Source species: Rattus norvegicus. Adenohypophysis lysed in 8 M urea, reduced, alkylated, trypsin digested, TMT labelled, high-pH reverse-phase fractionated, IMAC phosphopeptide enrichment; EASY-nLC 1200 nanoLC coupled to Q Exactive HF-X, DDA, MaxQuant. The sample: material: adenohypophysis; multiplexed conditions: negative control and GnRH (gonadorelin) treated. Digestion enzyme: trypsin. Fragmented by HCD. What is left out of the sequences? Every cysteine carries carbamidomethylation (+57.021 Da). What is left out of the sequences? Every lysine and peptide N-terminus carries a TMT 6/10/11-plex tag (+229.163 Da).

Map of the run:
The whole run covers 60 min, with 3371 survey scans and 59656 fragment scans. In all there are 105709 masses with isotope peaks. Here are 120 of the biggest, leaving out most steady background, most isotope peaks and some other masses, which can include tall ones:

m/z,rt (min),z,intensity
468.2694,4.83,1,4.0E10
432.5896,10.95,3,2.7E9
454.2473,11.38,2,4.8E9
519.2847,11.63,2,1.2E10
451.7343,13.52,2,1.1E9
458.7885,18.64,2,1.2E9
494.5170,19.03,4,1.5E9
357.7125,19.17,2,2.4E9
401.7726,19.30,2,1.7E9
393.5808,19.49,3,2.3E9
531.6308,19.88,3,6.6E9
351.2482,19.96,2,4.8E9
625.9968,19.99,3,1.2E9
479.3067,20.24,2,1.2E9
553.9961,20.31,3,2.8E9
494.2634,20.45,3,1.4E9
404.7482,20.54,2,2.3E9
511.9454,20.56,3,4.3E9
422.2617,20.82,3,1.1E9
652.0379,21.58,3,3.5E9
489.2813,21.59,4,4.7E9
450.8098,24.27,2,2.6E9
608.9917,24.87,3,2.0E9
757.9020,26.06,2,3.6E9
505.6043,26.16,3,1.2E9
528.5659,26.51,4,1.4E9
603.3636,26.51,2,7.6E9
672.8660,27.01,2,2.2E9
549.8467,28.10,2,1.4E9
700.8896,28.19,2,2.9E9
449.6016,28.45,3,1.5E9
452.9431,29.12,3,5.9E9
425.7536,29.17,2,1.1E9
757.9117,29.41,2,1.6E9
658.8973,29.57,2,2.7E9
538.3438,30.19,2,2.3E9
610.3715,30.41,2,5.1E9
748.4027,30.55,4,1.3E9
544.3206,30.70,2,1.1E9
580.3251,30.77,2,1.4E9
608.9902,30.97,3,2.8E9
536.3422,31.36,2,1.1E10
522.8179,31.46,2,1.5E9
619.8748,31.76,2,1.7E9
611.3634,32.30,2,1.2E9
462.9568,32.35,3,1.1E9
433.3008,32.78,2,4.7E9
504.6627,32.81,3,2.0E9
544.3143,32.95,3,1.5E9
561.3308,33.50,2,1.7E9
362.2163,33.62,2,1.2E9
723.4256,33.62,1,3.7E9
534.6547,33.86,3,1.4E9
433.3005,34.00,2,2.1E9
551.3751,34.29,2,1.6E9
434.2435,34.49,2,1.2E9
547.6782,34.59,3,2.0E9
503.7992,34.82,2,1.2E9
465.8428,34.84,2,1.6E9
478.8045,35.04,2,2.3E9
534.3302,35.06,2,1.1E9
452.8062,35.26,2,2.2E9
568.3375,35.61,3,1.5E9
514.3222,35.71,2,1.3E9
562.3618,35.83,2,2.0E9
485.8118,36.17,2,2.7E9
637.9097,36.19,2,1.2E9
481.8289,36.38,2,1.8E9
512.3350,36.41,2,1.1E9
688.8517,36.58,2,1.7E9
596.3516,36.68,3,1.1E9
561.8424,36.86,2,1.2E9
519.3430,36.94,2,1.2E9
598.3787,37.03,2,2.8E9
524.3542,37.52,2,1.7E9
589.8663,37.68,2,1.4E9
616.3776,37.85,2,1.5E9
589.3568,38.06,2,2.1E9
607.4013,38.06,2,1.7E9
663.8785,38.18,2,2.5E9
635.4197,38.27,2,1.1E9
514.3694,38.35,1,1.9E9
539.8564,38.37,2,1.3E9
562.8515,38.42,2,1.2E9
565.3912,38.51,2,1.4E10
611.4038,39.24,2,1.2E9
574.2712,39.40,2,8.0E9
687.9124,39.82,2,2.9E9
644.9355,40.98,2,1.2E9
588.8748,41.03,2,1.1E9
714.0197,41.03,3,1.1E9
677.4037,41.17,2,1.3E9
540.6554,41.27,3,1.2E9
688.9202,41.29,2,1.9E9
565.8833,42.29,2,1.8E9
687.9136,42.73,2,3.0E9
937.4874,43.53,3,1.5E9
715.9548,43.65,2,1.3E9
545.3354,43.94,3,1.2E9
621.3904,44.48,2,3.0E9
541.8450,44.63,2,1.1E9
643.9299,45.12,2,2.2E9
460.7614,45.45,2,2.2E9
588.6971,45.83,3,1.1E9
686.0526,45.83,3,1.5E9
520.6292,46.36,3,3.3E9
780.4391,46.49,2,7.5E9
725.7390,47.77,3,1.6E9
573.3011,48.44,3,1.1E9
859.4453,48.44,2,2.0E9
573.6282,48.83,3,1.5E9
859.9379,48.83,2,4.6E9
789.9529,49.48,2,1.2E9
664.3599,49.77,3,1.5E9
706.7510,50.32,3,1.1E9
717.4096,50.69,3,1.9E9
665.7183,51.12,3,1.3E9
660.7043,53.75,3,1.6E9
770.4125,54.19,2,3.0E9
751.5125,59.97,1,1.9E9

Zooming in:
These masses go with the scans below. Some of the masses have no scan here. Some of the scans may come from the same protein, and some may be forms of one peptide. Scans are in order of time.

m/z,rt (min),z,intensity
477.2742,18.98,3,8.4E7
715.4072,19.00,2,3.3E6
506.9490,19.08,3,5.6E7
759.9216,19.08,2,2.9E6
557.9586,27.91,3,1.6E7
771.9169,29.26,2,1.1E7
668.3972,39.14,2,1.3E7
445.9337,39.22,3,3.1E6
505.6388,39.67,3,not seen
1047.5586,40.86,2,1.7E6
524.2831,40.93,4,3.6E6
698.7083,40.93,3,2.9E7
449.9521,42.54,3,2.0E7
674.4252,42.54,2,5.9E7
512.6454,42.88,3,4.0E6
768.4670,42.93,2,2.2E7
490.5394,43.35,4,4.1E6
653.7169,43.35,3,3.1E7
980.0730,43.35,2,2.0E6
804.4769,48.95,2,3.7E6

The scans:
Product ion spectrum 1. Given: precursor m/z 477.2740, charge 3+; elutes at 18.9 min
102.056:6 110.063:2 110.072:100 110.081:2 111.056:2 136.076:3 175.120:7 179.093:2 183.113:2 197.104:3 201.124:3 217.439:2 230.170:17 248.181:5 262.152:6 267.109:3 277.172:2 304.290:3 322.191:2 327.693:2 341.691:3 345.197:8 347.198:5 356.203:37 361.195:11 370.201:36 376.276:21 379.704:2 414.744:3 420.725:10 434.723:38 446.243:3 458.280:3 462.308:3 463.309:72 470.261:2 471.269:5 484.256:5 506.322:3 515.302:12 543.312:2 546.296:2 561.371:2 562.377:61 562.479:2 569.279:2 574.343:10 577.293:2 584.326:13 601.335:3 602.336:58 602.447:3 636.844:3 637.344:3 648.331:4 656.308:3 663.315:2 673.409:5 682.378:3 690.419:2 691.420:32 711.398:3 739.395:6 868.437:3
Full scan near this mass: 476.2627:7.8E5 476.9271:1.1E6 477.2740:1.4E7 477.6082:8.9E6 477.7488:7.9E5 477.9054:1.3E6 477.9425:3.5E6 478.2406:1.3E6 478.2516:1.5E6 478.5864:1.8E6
Peak annotations: y1 +K at 376.28; y2 +S at 463.31; y3 +V at 562.38; y4 +E at 691.42; y5++ +H at 414.74; y8++ +LGS at 543.31; b1 +D at 345.20; b2 +L at 458.28; b3 +G at 515.30; b4 +S at 602.34; b5 +H at 739.40; b5++ at 370.20; b6 +E at 868.44; b6++ at 434.72; b7++ +V at 484.26; y4-H2O at 673.41; b4-H2O at 584.33; b5-H2O++ at 361.20; a4 at 574.34; a5 at 711.40; precursor-H2O+++ at 471.27; int. HE at 267.11; E immonium at 102.06; H immonium at 110.07; cleaved tag at 230.17
Top candidate: DLGSHEVSK
Chance of being right: 99%
Alternatives: none found

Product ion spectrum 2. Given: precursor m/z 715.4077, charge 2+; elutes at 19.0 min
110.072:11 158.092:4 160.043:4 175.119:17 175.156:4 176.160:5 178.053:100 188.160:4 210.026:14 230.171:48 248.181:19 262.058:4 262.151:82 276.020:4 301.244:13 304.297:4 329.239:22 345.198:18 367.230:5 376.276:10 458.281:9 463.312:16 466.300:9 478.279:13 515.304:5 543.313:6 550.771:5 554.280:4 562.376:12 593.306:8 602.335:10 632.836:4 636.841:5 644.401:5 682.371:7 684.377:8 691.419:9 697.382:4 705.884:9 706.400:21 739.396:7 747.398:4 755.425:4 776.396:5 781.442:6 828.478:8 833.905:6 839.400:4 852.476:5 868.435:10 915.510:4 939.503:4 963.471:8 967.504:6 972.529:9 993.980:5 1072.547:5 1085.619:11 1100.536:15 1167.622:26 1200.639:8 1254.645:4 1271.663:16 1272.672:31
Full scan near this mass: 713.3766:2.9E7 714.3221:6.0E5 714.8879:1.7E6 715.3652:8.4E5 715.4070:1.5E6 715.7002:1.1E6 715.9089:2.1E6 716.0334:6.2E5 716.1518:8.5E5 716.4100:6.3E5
The same neutral mass as scan 1, in a different charge state and at about the same time. The peaks in common include that scan's b4, b5, b6, y1, y2, y3, y4 and y8++.
Peak annotations: y1 +K at 376.28; y2 +S at 463.31; y3 +V at 562.38; y4 +E at 691.42; y5 +H at 828.48; y6 +S at 915.51; y7 +G at 972.53; y8 +L at 1085.62; y8++ at 543.31; b1 +D at 345.20; b2 +L at 458.28; b3 +G at 515.30; b4 +S at 602.34; b5 +H at 739.40; b6 +E at 868.44; b7 +V at 967.50; precursor-H2O++ at 706.40; H immonium at 110.07; cleaved tag at 230.17
Top candidate: DLGSHEVSK
Chance of being right: 99%
Alternatives: none found
Apparently also in the isolation window: VHSEVASLDSR (2+), giving y1 at 175.12; y2 at 262.15; b2 at 466.30; b4 at 682.37; y7 at 747.40; b5 at 781.44; b6 at 852.48; y9 at 963.47; y10 at 1100.54; b9 at 1167.62; b10 at 1254.65

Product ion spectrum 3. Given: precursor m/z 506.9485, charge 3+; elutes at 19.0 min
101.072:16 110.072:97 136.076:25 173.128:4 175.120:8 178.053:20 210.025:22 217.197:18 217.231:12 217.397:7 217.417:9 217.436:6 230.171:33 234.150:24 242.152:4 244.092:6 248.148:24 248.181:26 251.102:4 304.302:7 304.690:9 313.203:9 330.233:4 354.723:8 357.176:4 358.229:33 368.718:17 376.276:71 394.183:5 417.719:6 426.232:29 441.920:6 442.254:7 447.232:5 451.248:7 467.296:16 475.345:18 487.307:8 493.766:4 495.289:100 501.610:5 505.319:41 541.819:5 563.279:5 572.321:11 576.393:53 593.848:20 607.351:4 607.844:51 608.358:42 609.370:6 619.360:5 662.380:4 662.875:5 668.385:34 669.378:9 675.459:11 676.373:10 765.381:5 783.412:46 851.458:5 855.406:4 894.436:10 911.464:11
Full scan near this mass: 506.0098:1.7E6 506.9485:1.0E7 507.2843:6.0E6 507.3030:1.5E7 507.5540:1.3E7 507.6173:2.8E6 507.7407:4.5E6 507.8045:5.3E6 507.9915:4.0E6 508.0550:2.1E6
Peak annotations: y1 +K at 376.28; y2 +E at 505.32; y3 +Y at 668.39; y4 +D at 783.41; y5 +Q at 911.46; b1 +Q at 358.23; b2 +H at 495.29; b2++ at 248.15; b3++ +L at 304.69; b4++ +Q at 368.72; b5 +D at 851.46; b5++ at 426.23; y2-H2O at 487.31; y5-NH3 at 894.44; y5-H2O++ at 447.23; b5-NH3++ at 417.72; b7-H2O++ at 563.28; a1 at 330.23; a2 at 467.30; int. LQ at 242.15; int. QD at 244.09; int. LQD at 357.18; Q immonium at 101.07; H immonium at 110.07; Y immonium at 136.08; cleaved tag at 230.17
Top candidate: QHLQDYEK
Chance of being right: 99%
Alternatives: none found

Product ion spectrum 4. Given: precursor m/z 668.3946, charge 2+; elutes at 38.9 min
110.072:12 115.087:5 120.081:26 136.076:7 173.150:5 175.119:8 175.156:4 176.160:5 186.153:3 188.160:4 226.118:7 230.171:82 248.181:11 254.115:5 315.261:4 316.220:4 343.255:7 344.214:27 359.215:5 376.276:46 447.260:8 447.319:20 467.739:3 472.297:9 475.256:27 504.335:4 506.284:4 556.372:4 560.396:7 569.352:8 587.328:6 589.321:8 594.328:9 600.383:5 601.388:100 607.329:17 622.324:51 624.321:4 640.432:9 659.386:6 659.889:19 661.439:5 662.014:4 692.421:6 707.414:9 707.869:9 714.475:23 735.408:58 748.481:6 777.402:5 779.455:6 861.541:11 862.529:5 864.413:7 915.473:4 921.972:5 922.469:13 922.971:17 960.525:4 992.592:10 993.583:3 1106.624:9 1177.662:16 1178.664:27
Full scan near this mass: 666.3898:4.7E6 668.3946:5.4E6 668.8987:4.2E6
Peak annotations: y1 +K at 376.28; y2 +Q at 504.34; y3 +P at 601.39; y4 +L at 714.48; y5 +F at 861.54; b1 +N at 344.21; b2 +M at 475.26; b3 +F at 622.32; b4 +L at 735.41; b6 +PQ at 960.53; a1 at 316.22; a2 at 447.26; a3 at 594.33; a4 at 707.41; precursor-NH3++ at 659.89; int. PQ at 226.12; F immonium at 120.08; cleaved tag at 230.17
Top candidate: NMFLPQK
Chance of being right: 90%
Alternatives: none found

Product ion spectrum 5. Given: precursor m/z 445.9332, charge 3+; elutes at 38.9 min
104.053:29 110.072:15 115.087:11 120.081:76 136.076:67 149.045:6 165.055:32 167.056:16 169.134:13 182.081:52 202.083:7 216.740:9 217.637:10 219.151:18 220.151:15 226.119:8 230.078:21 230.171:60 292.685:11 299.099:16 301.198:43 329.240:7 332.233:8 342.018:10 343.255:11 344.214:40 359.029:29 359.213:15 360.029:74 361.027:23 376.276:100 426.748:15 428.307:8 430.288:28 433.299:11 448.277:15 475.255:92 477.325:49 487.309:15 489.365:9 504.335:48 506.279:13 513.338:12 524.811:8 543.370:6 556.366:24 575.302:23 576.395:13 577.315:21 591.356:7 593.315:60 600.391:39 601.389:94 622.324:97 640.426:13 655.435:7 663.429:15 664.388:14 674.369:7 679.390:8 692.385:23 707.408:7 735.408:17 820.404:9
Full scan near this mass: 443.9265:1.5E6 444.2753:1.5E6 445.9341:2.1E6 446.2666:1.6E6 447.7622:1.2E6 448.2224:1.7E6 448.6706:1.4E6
The same neutral mass as scan 4, in a different charge state and at about the same time. The peaks in common include scan 4's b1, b2, b3, b4, y1, y2 and y3.
Peak annotations: y1 +K at 376.28; y2 +Q at 504.34; y3 +P at 601.39; y3++ at 301.20; b1 +N at 344.21; b2 +M at 475.26; b3 +F at 622.32; b4 +L at 735.41; y2-NH3 at 487.31; y3-NH3++ at 292.69; a4 at 707.41; M immonium at 104.05; F immonium at 120.08; cleaved tag at 230.17
Top candidate: NMFLPQK
Chance of being right: 98%
Alternatives: none found

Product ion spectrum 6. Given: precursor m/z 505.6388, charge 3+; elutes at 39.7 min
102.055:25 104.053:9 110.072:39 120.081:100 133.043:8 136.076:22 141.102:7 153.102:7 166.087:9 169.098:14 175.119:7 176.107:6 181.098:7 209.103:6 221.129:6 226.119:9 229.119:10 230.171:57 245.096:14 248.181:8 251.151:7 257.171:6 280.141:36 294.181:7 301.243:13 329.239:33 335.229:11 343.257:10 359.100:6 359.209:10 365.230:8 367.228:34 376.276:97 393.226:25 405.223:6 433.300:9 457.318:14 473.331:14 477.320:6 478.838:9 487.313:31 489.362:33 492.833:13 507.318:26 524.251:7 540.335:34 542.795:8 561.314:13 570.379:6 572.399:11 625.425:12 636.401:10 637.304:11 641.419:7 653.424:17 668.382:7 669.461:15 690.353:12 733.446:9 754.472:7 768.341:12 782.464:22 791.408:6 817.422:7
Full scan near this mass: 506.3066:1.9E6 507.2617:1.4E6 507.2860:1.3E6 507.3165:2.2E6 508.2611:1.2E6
Peak annotations: y1 +K at 376.28; y2 +L at 489.36; y3 +M[+15.9949] at 636.40; y4 +P at 733.45; y4++ at 367.23; b1 +V at 329.24; b4 +PGG at 540.34; b5 +I at 653.42; b6 +E at 782.46; y3-CH4SO at 572.40; y4-CH4SO++ at 335.23; a1 at 301.24; a5 at 625.43; a6 at 754.47; E immonium at 102.06; M immonium at 104.05; cleaved tag at 230.17
Top candidate: VPGGIEPM[+15.9949]LK
Chance of being right: 99%
Alternatives: none found

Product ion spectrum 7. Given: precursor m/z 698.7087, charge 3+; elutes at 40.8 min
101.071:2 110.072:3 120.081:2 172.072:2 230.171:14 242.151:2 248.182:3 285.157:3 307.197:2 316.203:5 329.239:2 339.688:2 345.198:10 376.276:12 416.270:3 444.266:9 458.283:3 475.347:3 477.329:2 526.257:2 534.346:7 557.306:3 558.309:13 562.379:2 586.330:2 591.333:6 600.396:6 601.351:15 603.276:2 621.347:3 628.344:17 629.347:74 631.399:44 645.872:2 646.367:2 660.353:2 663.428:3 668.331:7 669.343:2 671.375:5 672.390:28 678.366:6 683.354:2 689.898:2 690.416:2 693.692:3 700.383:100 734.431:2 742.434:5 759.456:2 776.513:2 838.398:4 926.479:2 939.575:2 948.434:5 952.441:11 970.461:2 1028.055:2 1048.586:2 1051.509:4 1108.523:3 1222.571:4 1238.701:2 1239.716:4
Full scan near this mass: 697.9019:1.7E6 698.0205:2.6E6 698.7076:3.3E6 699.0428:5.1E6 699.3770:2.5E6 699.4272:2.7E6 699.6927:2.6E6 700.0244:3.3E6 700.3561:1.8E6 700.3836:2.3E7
Peak annotations: y1 +K at 376.28; y2 +T at 477.33; y3 +G at 534.35; y4 +P at 631.40; y4++ at 316.20; y5 +Q at 759.46; b1 +D at 345.20; b2 +V at 444.27; b3 +F at 591.33; b4 +S at 678.37; b5 +C at 838.40; b6 +N at 952.44; b7 +V at 1051.51; b8 +G at 1108.52; b9 +N at 1222.57; y4-H2O++ at 307.20; y5-NH3 at 742.43; y10-H2O at 1238.70; b4-H2O at 660.35; a2 at 416.27; int. GNL at 285.16; Q immonium at 101.07; F immonium at 120.08; cleaved tag at 230.17
Top candidate: DVFSCNVGNLQPGTK
Chance of being right: 99%
Alternatives: none found

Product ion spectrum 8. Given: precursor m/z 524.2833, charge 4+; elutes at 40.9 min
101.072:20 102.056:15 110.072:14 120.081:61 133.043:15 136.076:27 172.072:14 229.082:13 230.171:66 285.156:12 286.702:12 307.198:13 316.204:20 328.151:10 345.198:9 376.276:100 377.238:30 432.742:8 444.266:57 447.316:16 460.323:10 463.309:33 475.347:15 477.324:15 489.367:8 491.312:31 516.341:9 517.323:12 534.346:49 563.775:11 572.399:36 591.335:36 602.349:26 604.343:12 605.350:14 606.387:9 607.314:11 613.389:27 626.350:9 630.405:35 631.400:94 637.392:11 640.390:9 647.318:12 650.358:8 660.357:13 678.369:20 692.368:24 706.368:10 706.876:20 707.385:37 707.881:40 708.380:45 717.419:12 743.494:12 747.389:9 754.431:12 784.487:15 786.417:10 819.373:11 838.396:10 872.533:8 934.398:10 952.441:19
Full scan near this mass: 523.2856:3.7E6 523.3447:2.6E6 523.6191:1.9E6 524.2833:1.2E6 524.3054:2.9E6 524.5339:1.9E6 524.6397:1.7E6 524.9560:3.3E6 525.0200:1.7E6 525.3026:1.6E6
The same neutral mass as scan 7, in a different charge state and at about the same time. Recurring here: scan 7's b4, b5, b6, y1, y2, y3, y4 and y4++.
Peak annotations: y1 +K at 376.28; y2 +T at 477.32; y3 +G at 534.35; y4 +P at 631.40; y4++ at 316.20; b1 +D at 345.20; b2 +V at 444.27; b3 +F at 591.34; b4 +S at 678.37; b5 +C at 838.40; b6 +N at 952.44; y3-H2O at 516.34; y3-NH3 at 517.32; y4-H2O at 613.39; y4-H2O++ at 307.20; b4-H2O at 660.36; int. GN at 172.07; int. GNL at 285.16; Q immonium at 101.07; F immonium at 120.08; C(cam) immonium at 133.04; cleaved tag at 230.17
Top candidate: DVFSCNVGNLQPGTK
Chance of being right: 99%
Alternatives: none found

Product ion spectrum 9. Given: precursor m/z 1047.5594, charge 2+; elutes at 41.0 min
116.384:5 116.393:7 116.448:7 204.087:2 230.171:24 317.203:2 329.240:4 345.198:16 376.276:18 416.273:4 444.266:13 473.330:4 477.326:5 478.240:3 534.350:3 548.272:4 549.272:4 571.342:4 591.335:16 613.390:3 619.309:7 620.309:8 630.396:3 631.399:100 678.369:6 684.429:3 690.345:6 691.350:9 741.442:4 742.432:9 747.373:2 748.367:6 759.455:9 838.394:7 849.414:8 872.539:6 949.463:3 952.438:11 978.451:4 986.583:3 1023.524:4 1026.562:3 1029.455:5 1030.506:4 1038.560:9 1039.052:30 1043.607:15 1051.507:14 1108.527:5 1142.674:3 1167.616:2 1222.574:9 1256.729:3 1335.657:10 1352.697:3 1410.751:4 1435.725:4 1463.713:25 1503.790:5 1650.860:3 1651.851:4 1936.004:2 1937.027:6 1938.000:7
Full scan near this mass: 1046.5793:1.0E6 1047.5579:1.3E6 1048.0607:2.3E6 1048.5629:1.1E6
The same neutral mass as scan 7, in a different charge state and at about the same time. The peaks in common include that scan's b7, b8, b9, y1, y2, y3, y4 and y5.
Peak annotations: y1 +K at 376.28; y2 +T at 477.33; y3 +G at 534.35; y4 +P at 631.40; y5 +Q at 759.46; y6 +L at 872.54; y7 +N at 986.58; y8 +G at 1043.61; y9 +V at 1142.67; y10 +N at 1256.73; y12 +SC at 1503.79; y13 +F at 1650.86; b1 +D at 345.20; b2 +V at 444.27; b3 +F at 591.34; b4 +S at 678.37; b5 +C at 838.39; b6 +N at 952.44; b7 +V at 1051.51; b8 +G at 1108.53; b9 +N at 1222.57; b10 +L at 1335.66; b11 +Q at 1463.71; y4-H2O at 613.39; y5-H2O at 741.44; y5-NH3 at 742.43; a1 at 317.20; a2 at 416.27; a11 at 1435.73; precursor-H2O++ at 1038.56; precursor-NH3++ at 1039.05; cleaved tag at 230.17; y13 iso1 at 1651.85
Top candidate: DVFSCNVGNLQPGTK
Chance of being right: 99%
Alternatives: none found

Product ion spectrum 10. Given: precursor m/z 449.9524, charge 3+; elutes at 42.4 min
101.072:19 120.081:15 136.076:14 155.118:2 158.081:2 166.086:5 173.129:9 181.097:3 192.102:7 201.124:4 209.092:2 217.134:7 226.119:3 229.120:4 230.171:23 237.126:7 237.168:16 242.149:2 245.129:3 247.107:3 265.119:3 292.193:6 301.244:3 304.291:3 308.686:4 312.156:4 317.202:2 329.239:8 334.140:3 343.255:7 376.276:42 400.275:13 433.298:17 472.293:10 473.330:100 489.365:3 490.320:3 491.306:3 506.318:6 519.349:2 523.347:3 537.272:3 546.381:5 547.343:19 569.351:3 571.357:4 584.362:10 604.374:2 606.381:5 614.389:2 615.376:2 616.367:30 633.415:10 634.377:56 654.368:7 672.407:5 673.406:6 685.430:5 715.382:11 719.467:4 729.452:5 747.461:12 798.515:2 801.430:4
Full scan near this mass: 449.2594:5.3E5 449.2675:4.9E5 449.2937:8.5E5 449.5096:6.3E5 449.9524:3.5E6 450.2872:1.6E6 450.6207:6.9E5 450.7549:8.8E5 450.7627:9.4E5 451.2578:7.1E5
Peak annotations: y1 +K at 376.28; y2 +P at 473.33; y2++ at 237.17; b1 +V at 329.24; b2 +A at 400.28; b3 +F at 547.34; b4 +S at 634.38; b5 +L at 747.46; y3-NH3 at 584.36; b4-H2O at 616.37; b5-H2O at 729.45; a1 at 301.24; a3 at 519.35; a4 at 606.38; a5 at 719.47; int. SL-CO at 173.13; int. SL at 201.12; int. QP at 226.12; int. LQ at 242.15; Q immonium at 101.07; F immonium at 120.08; cleaved tag at 230.17
Top candidate: VAFSLQPK
Chance of being right: 99%
Alternatives: none found

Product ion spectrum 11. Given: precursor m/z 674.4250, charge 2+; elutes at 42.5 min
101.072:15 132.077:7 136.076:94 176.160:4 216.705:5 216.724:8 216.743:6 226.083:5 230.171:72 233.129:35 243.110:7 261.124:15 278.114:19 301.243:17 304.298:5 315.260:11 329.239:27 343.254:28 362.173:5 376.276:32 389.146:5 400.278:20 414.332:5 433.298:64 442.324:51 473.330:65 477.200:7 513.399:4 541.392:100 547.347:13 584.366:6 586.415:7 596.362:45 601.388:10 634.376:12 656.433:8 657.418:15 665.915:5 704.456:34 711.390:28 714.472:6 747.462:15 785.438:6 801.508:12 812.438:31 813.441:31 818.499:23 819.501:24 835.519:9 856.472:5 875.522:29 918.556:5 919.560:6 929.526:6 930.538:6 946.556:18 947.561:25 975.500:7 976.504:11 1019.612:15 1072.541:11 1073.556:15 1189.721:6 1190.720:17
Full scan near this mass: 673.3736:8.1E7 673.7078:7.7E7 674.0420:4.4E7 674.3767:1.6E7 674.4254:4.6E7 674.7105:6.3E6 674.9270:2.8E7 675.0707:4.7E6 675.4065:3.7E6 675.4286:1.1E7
Same neutral mass as scan 10, in a different charge state and at about the same time. Shared peaks include scan 10's b1, b2, b3, b4, b5, y1 and y2.
Peak annotations: y1 +K at 376.28; y2 +P at 473.33; y3 +Q at 601.39; y4 +L at 714.47; y5 +S at 801.51; y7 +AF at 1019.61; b1 +V at 329.24; b2 +A at 400.28; b3 +F at 547.35; b4 +S at 634.38; b5 +L at 747.46; b6 +Q at 875.52; y3-NH3 at 584.37; a1 at 301.24; precursor-NH3++ at 665.92; Q immonium at 101.07; cleaved tag at 230.17
Top candidate: VAFSLQPK
Chance of being right: 99%
Alternatives: none found

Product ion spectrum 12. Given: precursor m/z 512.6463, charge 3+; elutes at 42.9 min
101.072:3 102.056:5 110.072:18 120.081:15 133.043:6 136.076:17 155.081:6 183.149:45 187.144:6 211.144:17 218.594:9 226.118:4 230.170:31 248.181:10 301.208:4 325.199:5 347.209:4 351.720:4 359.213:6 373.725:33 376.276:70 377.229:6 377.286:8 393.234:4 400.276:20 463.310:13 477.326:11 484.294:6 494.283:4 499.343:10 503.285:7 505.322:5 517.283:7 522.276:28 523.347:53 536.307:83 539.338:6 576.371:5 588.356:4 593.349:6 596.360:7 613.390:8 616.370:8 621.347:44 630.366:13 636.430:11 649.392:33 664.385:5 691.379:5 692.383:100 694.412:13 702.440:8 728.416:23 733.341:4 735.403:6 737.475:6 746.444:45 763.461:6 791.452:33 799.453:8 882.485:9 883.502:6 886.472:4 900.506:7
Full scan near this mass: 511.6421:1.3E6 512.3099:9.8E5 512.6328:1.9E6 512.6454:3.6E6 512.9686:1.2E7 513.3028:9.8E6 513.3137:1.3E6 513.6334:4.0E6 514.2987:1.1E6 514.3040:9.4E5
Peak annotations: y1 +K at 376.28; y2 +F at 523.35; y3 +I at 636.43; y4 +T at 737.48; b1 +A at 301.21; b2 +V at 400.28; b3 +V at 499.34; b4 +N at 613.39; b5 +D at 728.42; b6 +A at 799.45; b7 +T at 900.51; b4-NH3 at 596.36; b7-H2O at 882.49; F immonium at 120.08; cleaved tag at 230.17
Top candidate: AVVNDATIFK
Chance of being right: 99%
Alternatives: none found

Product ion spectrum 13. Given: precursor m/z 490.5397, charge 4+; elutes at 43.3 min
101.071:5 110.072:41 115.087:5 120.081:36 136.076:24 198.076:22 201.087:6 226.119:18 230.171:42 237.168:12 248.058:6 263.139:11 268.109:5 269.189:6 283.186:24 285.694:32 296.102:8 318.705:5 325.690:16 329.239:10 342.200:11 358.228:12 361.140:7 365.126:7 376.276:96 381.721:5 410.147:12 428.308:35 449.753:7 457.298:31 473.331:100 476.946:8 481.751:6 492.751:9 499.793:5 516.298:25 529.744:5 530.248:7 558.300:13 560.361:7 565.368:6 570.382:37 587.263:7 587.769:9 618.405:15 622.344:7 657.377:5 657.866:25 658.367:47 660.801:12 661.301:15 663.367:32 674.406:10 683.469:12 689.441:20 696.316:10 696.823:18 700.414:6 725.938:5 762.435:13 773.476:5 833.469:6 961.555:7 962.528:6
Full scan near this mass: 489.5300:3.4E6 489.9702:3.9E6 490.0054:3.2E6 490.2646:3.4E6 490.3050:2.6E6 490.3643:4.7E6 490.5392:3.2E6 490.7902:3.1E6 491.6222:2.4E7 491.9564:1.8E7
Peak annotations: y1 +K at 376.28; y2 +P at 473.33; y2++ at 237.17; y3 +S at 560.36; y4 +N at 674.41; y5 +V at 773.48; y7++ +PQ at 499.79; b1 +Q at 358.23; b2 +V at 457.30; b3 +L at 570.38; b4 +L at 683.47; b6 +YD at 961.56; y4-NH3 at 657.38; Q immonium at 101.07; Y immonium at 136.08; cleaved tag at 230.17
Top candidate: QVLLYDPQVNSPK
Chance of being right: 99%
Alternatives: none found

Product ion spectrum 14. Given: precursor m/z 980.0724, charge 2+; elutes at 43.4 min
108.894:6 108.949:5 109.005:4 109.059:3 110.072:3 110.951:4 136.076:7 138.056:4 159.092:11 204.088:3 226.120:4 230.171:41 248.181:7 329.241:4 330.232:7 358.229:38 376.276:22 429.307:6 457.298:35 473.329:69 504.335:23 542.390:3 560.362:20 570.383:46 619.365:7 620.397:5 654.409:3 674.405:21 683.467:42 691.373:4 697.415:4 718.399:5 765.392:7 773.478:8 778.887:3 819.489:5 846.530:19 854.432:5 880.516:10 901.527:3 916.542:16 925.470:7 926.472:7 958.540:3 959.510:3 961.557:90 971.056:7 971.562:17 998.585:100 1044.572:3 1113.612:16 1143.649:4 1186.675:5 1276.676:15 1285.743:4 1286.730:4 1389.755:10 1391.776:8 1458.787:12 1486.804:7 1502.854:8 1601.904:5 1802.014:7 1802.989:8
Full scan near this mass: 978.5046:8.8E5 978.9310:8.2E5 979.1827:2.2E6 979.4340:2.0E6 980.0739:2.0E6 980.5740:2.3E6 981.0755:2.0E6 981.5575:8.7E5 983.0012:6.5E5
The same neutral mass as scan 13, in a different charge state and at about the same time. The peaks in common include scan 13's b3, b4, b6, y1, y2, y3, y4 and y5.
Peak annotations: y1 +K at 376.28; y2 +P at 473.33; y3 +S at 560.36; y4 +N at 674.41; y5 +V at 773.48; y6 +Q at 901.53; y7 +P at 998.59; y8 +D at 1113.61; y9 +Y at 1276.68; y10 +L at 1389.76; y11 +L at 1502.85; y12 +V at 1601.90; b1 +Q at 358.23; b2 +V at 457.30; b3 +L at 570.38; b4 +L at 683.47; b5 +Y at 846.53; b6 +D at 961.56; b8 +PQ at 1186.68; b9 +V at 1285.74; b11 +NS at 1486.80; a1 at 330.23; a2 at 429.31; a3 at 542.39; precursor-NH3++ at 971.56; int. PQ at 226.12; Y immonium at 136.08; cleaved tag at 230.17
Top candidate: QVLLYDPQVNSPK
Chance of being right: 99%
Alternatives: none found

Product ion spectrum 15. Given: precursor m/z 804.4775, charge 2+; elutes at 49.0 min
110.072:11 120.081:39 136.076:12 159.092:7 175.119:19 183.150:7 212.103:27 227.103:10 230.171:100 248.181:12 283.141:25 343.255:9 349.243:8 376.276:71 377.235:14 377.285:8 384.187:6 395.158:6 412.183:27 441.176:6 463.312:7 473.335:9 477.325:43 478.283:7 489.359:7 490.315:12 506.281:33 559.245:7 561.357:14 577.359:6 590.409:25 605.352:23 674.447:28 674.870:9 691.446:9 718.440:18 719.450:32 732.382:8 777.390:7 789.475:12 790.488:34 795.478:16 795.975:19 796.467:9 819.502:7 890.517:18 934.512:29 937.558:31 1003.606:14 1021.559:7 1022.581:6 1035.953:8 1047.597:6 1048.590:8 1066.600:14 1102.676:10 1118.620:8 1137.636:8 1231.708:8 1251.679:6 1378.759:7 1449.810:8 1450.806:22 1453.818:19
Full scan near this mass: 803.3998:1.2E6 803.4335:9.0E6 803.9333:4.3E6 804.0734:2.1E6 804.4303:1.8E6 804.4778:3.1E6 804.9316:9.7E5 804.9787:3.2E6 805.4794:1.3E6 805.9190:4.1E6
Peak annotations: y1 +K at 376.28; y2 +N at 490.32; y3 +A at 561.36; y4 +L at 674.45; y5 +D at 789.48; y6 +T at 890.52; y7 +L at 1003.61; y8 +V at 1102.68; y9 +E at 1231.71; b1 +F at 377.24; b2 +E at 506.28; b3 +V at 605.35; b4 +L at 718.44; b6 +TD at 934.51; b7 +L at 1047.60; b8 +A at 1118.62; a1 at 349.24; a2 at 478.28; a3 at 577.36; precursor-H2O++ at 795.48; precursor-NH3++ at 795.98; F immonium at 120.08; cleaved tag at 230.17
Top candidate: FEVLTDLANK
Chance of being right: 99%
Alternatives: none found

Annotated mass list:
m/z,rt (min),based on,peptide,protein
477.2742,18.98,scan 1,DLGSHEVSK,Vwa5a
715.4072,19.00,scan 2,DLGSHEVSK,Vwa5a
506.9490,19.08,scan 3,QHLQDYEK,Ppm1l
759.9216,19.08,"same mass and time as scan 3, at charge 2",QHLQDYEK,Ppm1l
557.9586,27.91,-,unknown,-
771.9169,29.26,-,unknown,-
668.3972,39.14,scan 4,NMFLPQK,Cul5
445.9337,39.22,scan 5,NMFLPQK,Cul5
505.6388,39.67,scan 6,VPGGIEPM[+15.9949]LK,Cul5
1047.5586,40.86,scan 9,DVFSCNVGNLQPGTK,Vwa5a
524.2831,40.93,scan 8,DVFSCNVGNLQPGTK,Vwa5a
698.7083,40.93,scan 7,DVFSCNVGNLQPGTK,Vwa5a
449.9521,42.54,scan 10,VAFSLQPK,Vwa5a
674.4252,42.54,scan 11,VAFSLQPK,Vwa5a
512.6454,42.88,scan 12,AVVNDATIFK,Cul5
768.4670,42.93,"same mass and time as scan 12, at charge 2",AVVNDATIFK,Cul5
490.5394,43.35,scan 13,QVLLYDPQVNSPK,Cul5
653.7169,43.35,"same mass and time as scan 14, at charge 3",QVLLYDPQVNSPK,Cul5
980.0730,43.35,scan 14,QVLLYDPQVNSPK,Cul5
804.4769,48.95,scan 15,FEVLTDLANK,Ppm1l

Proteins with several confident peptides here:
- Scans 1, 2, 7, 8, 9, 10 and 11: 3 peptides of von Willebrand factor A domain-containing protein 5A (Vwa5a, Q75WE7). These scans cover residues 108-122, 531-538 and 558-566 of its 822 residues.
- Scans 3 and 15: 2 peptides of Protein phosphatase 1L (Ppm1l, A6J5N2). These scans cover residues 109-118 and 149-156 of its 360 residues.
- Scans 4, 5, 6, 12, 13 and 14: 4 peptides of Cullin-5 (Cul5, Q9JJ31). These scans cover residues 303-312, 375-384, 646-658 and 744-750 of its 780 residues.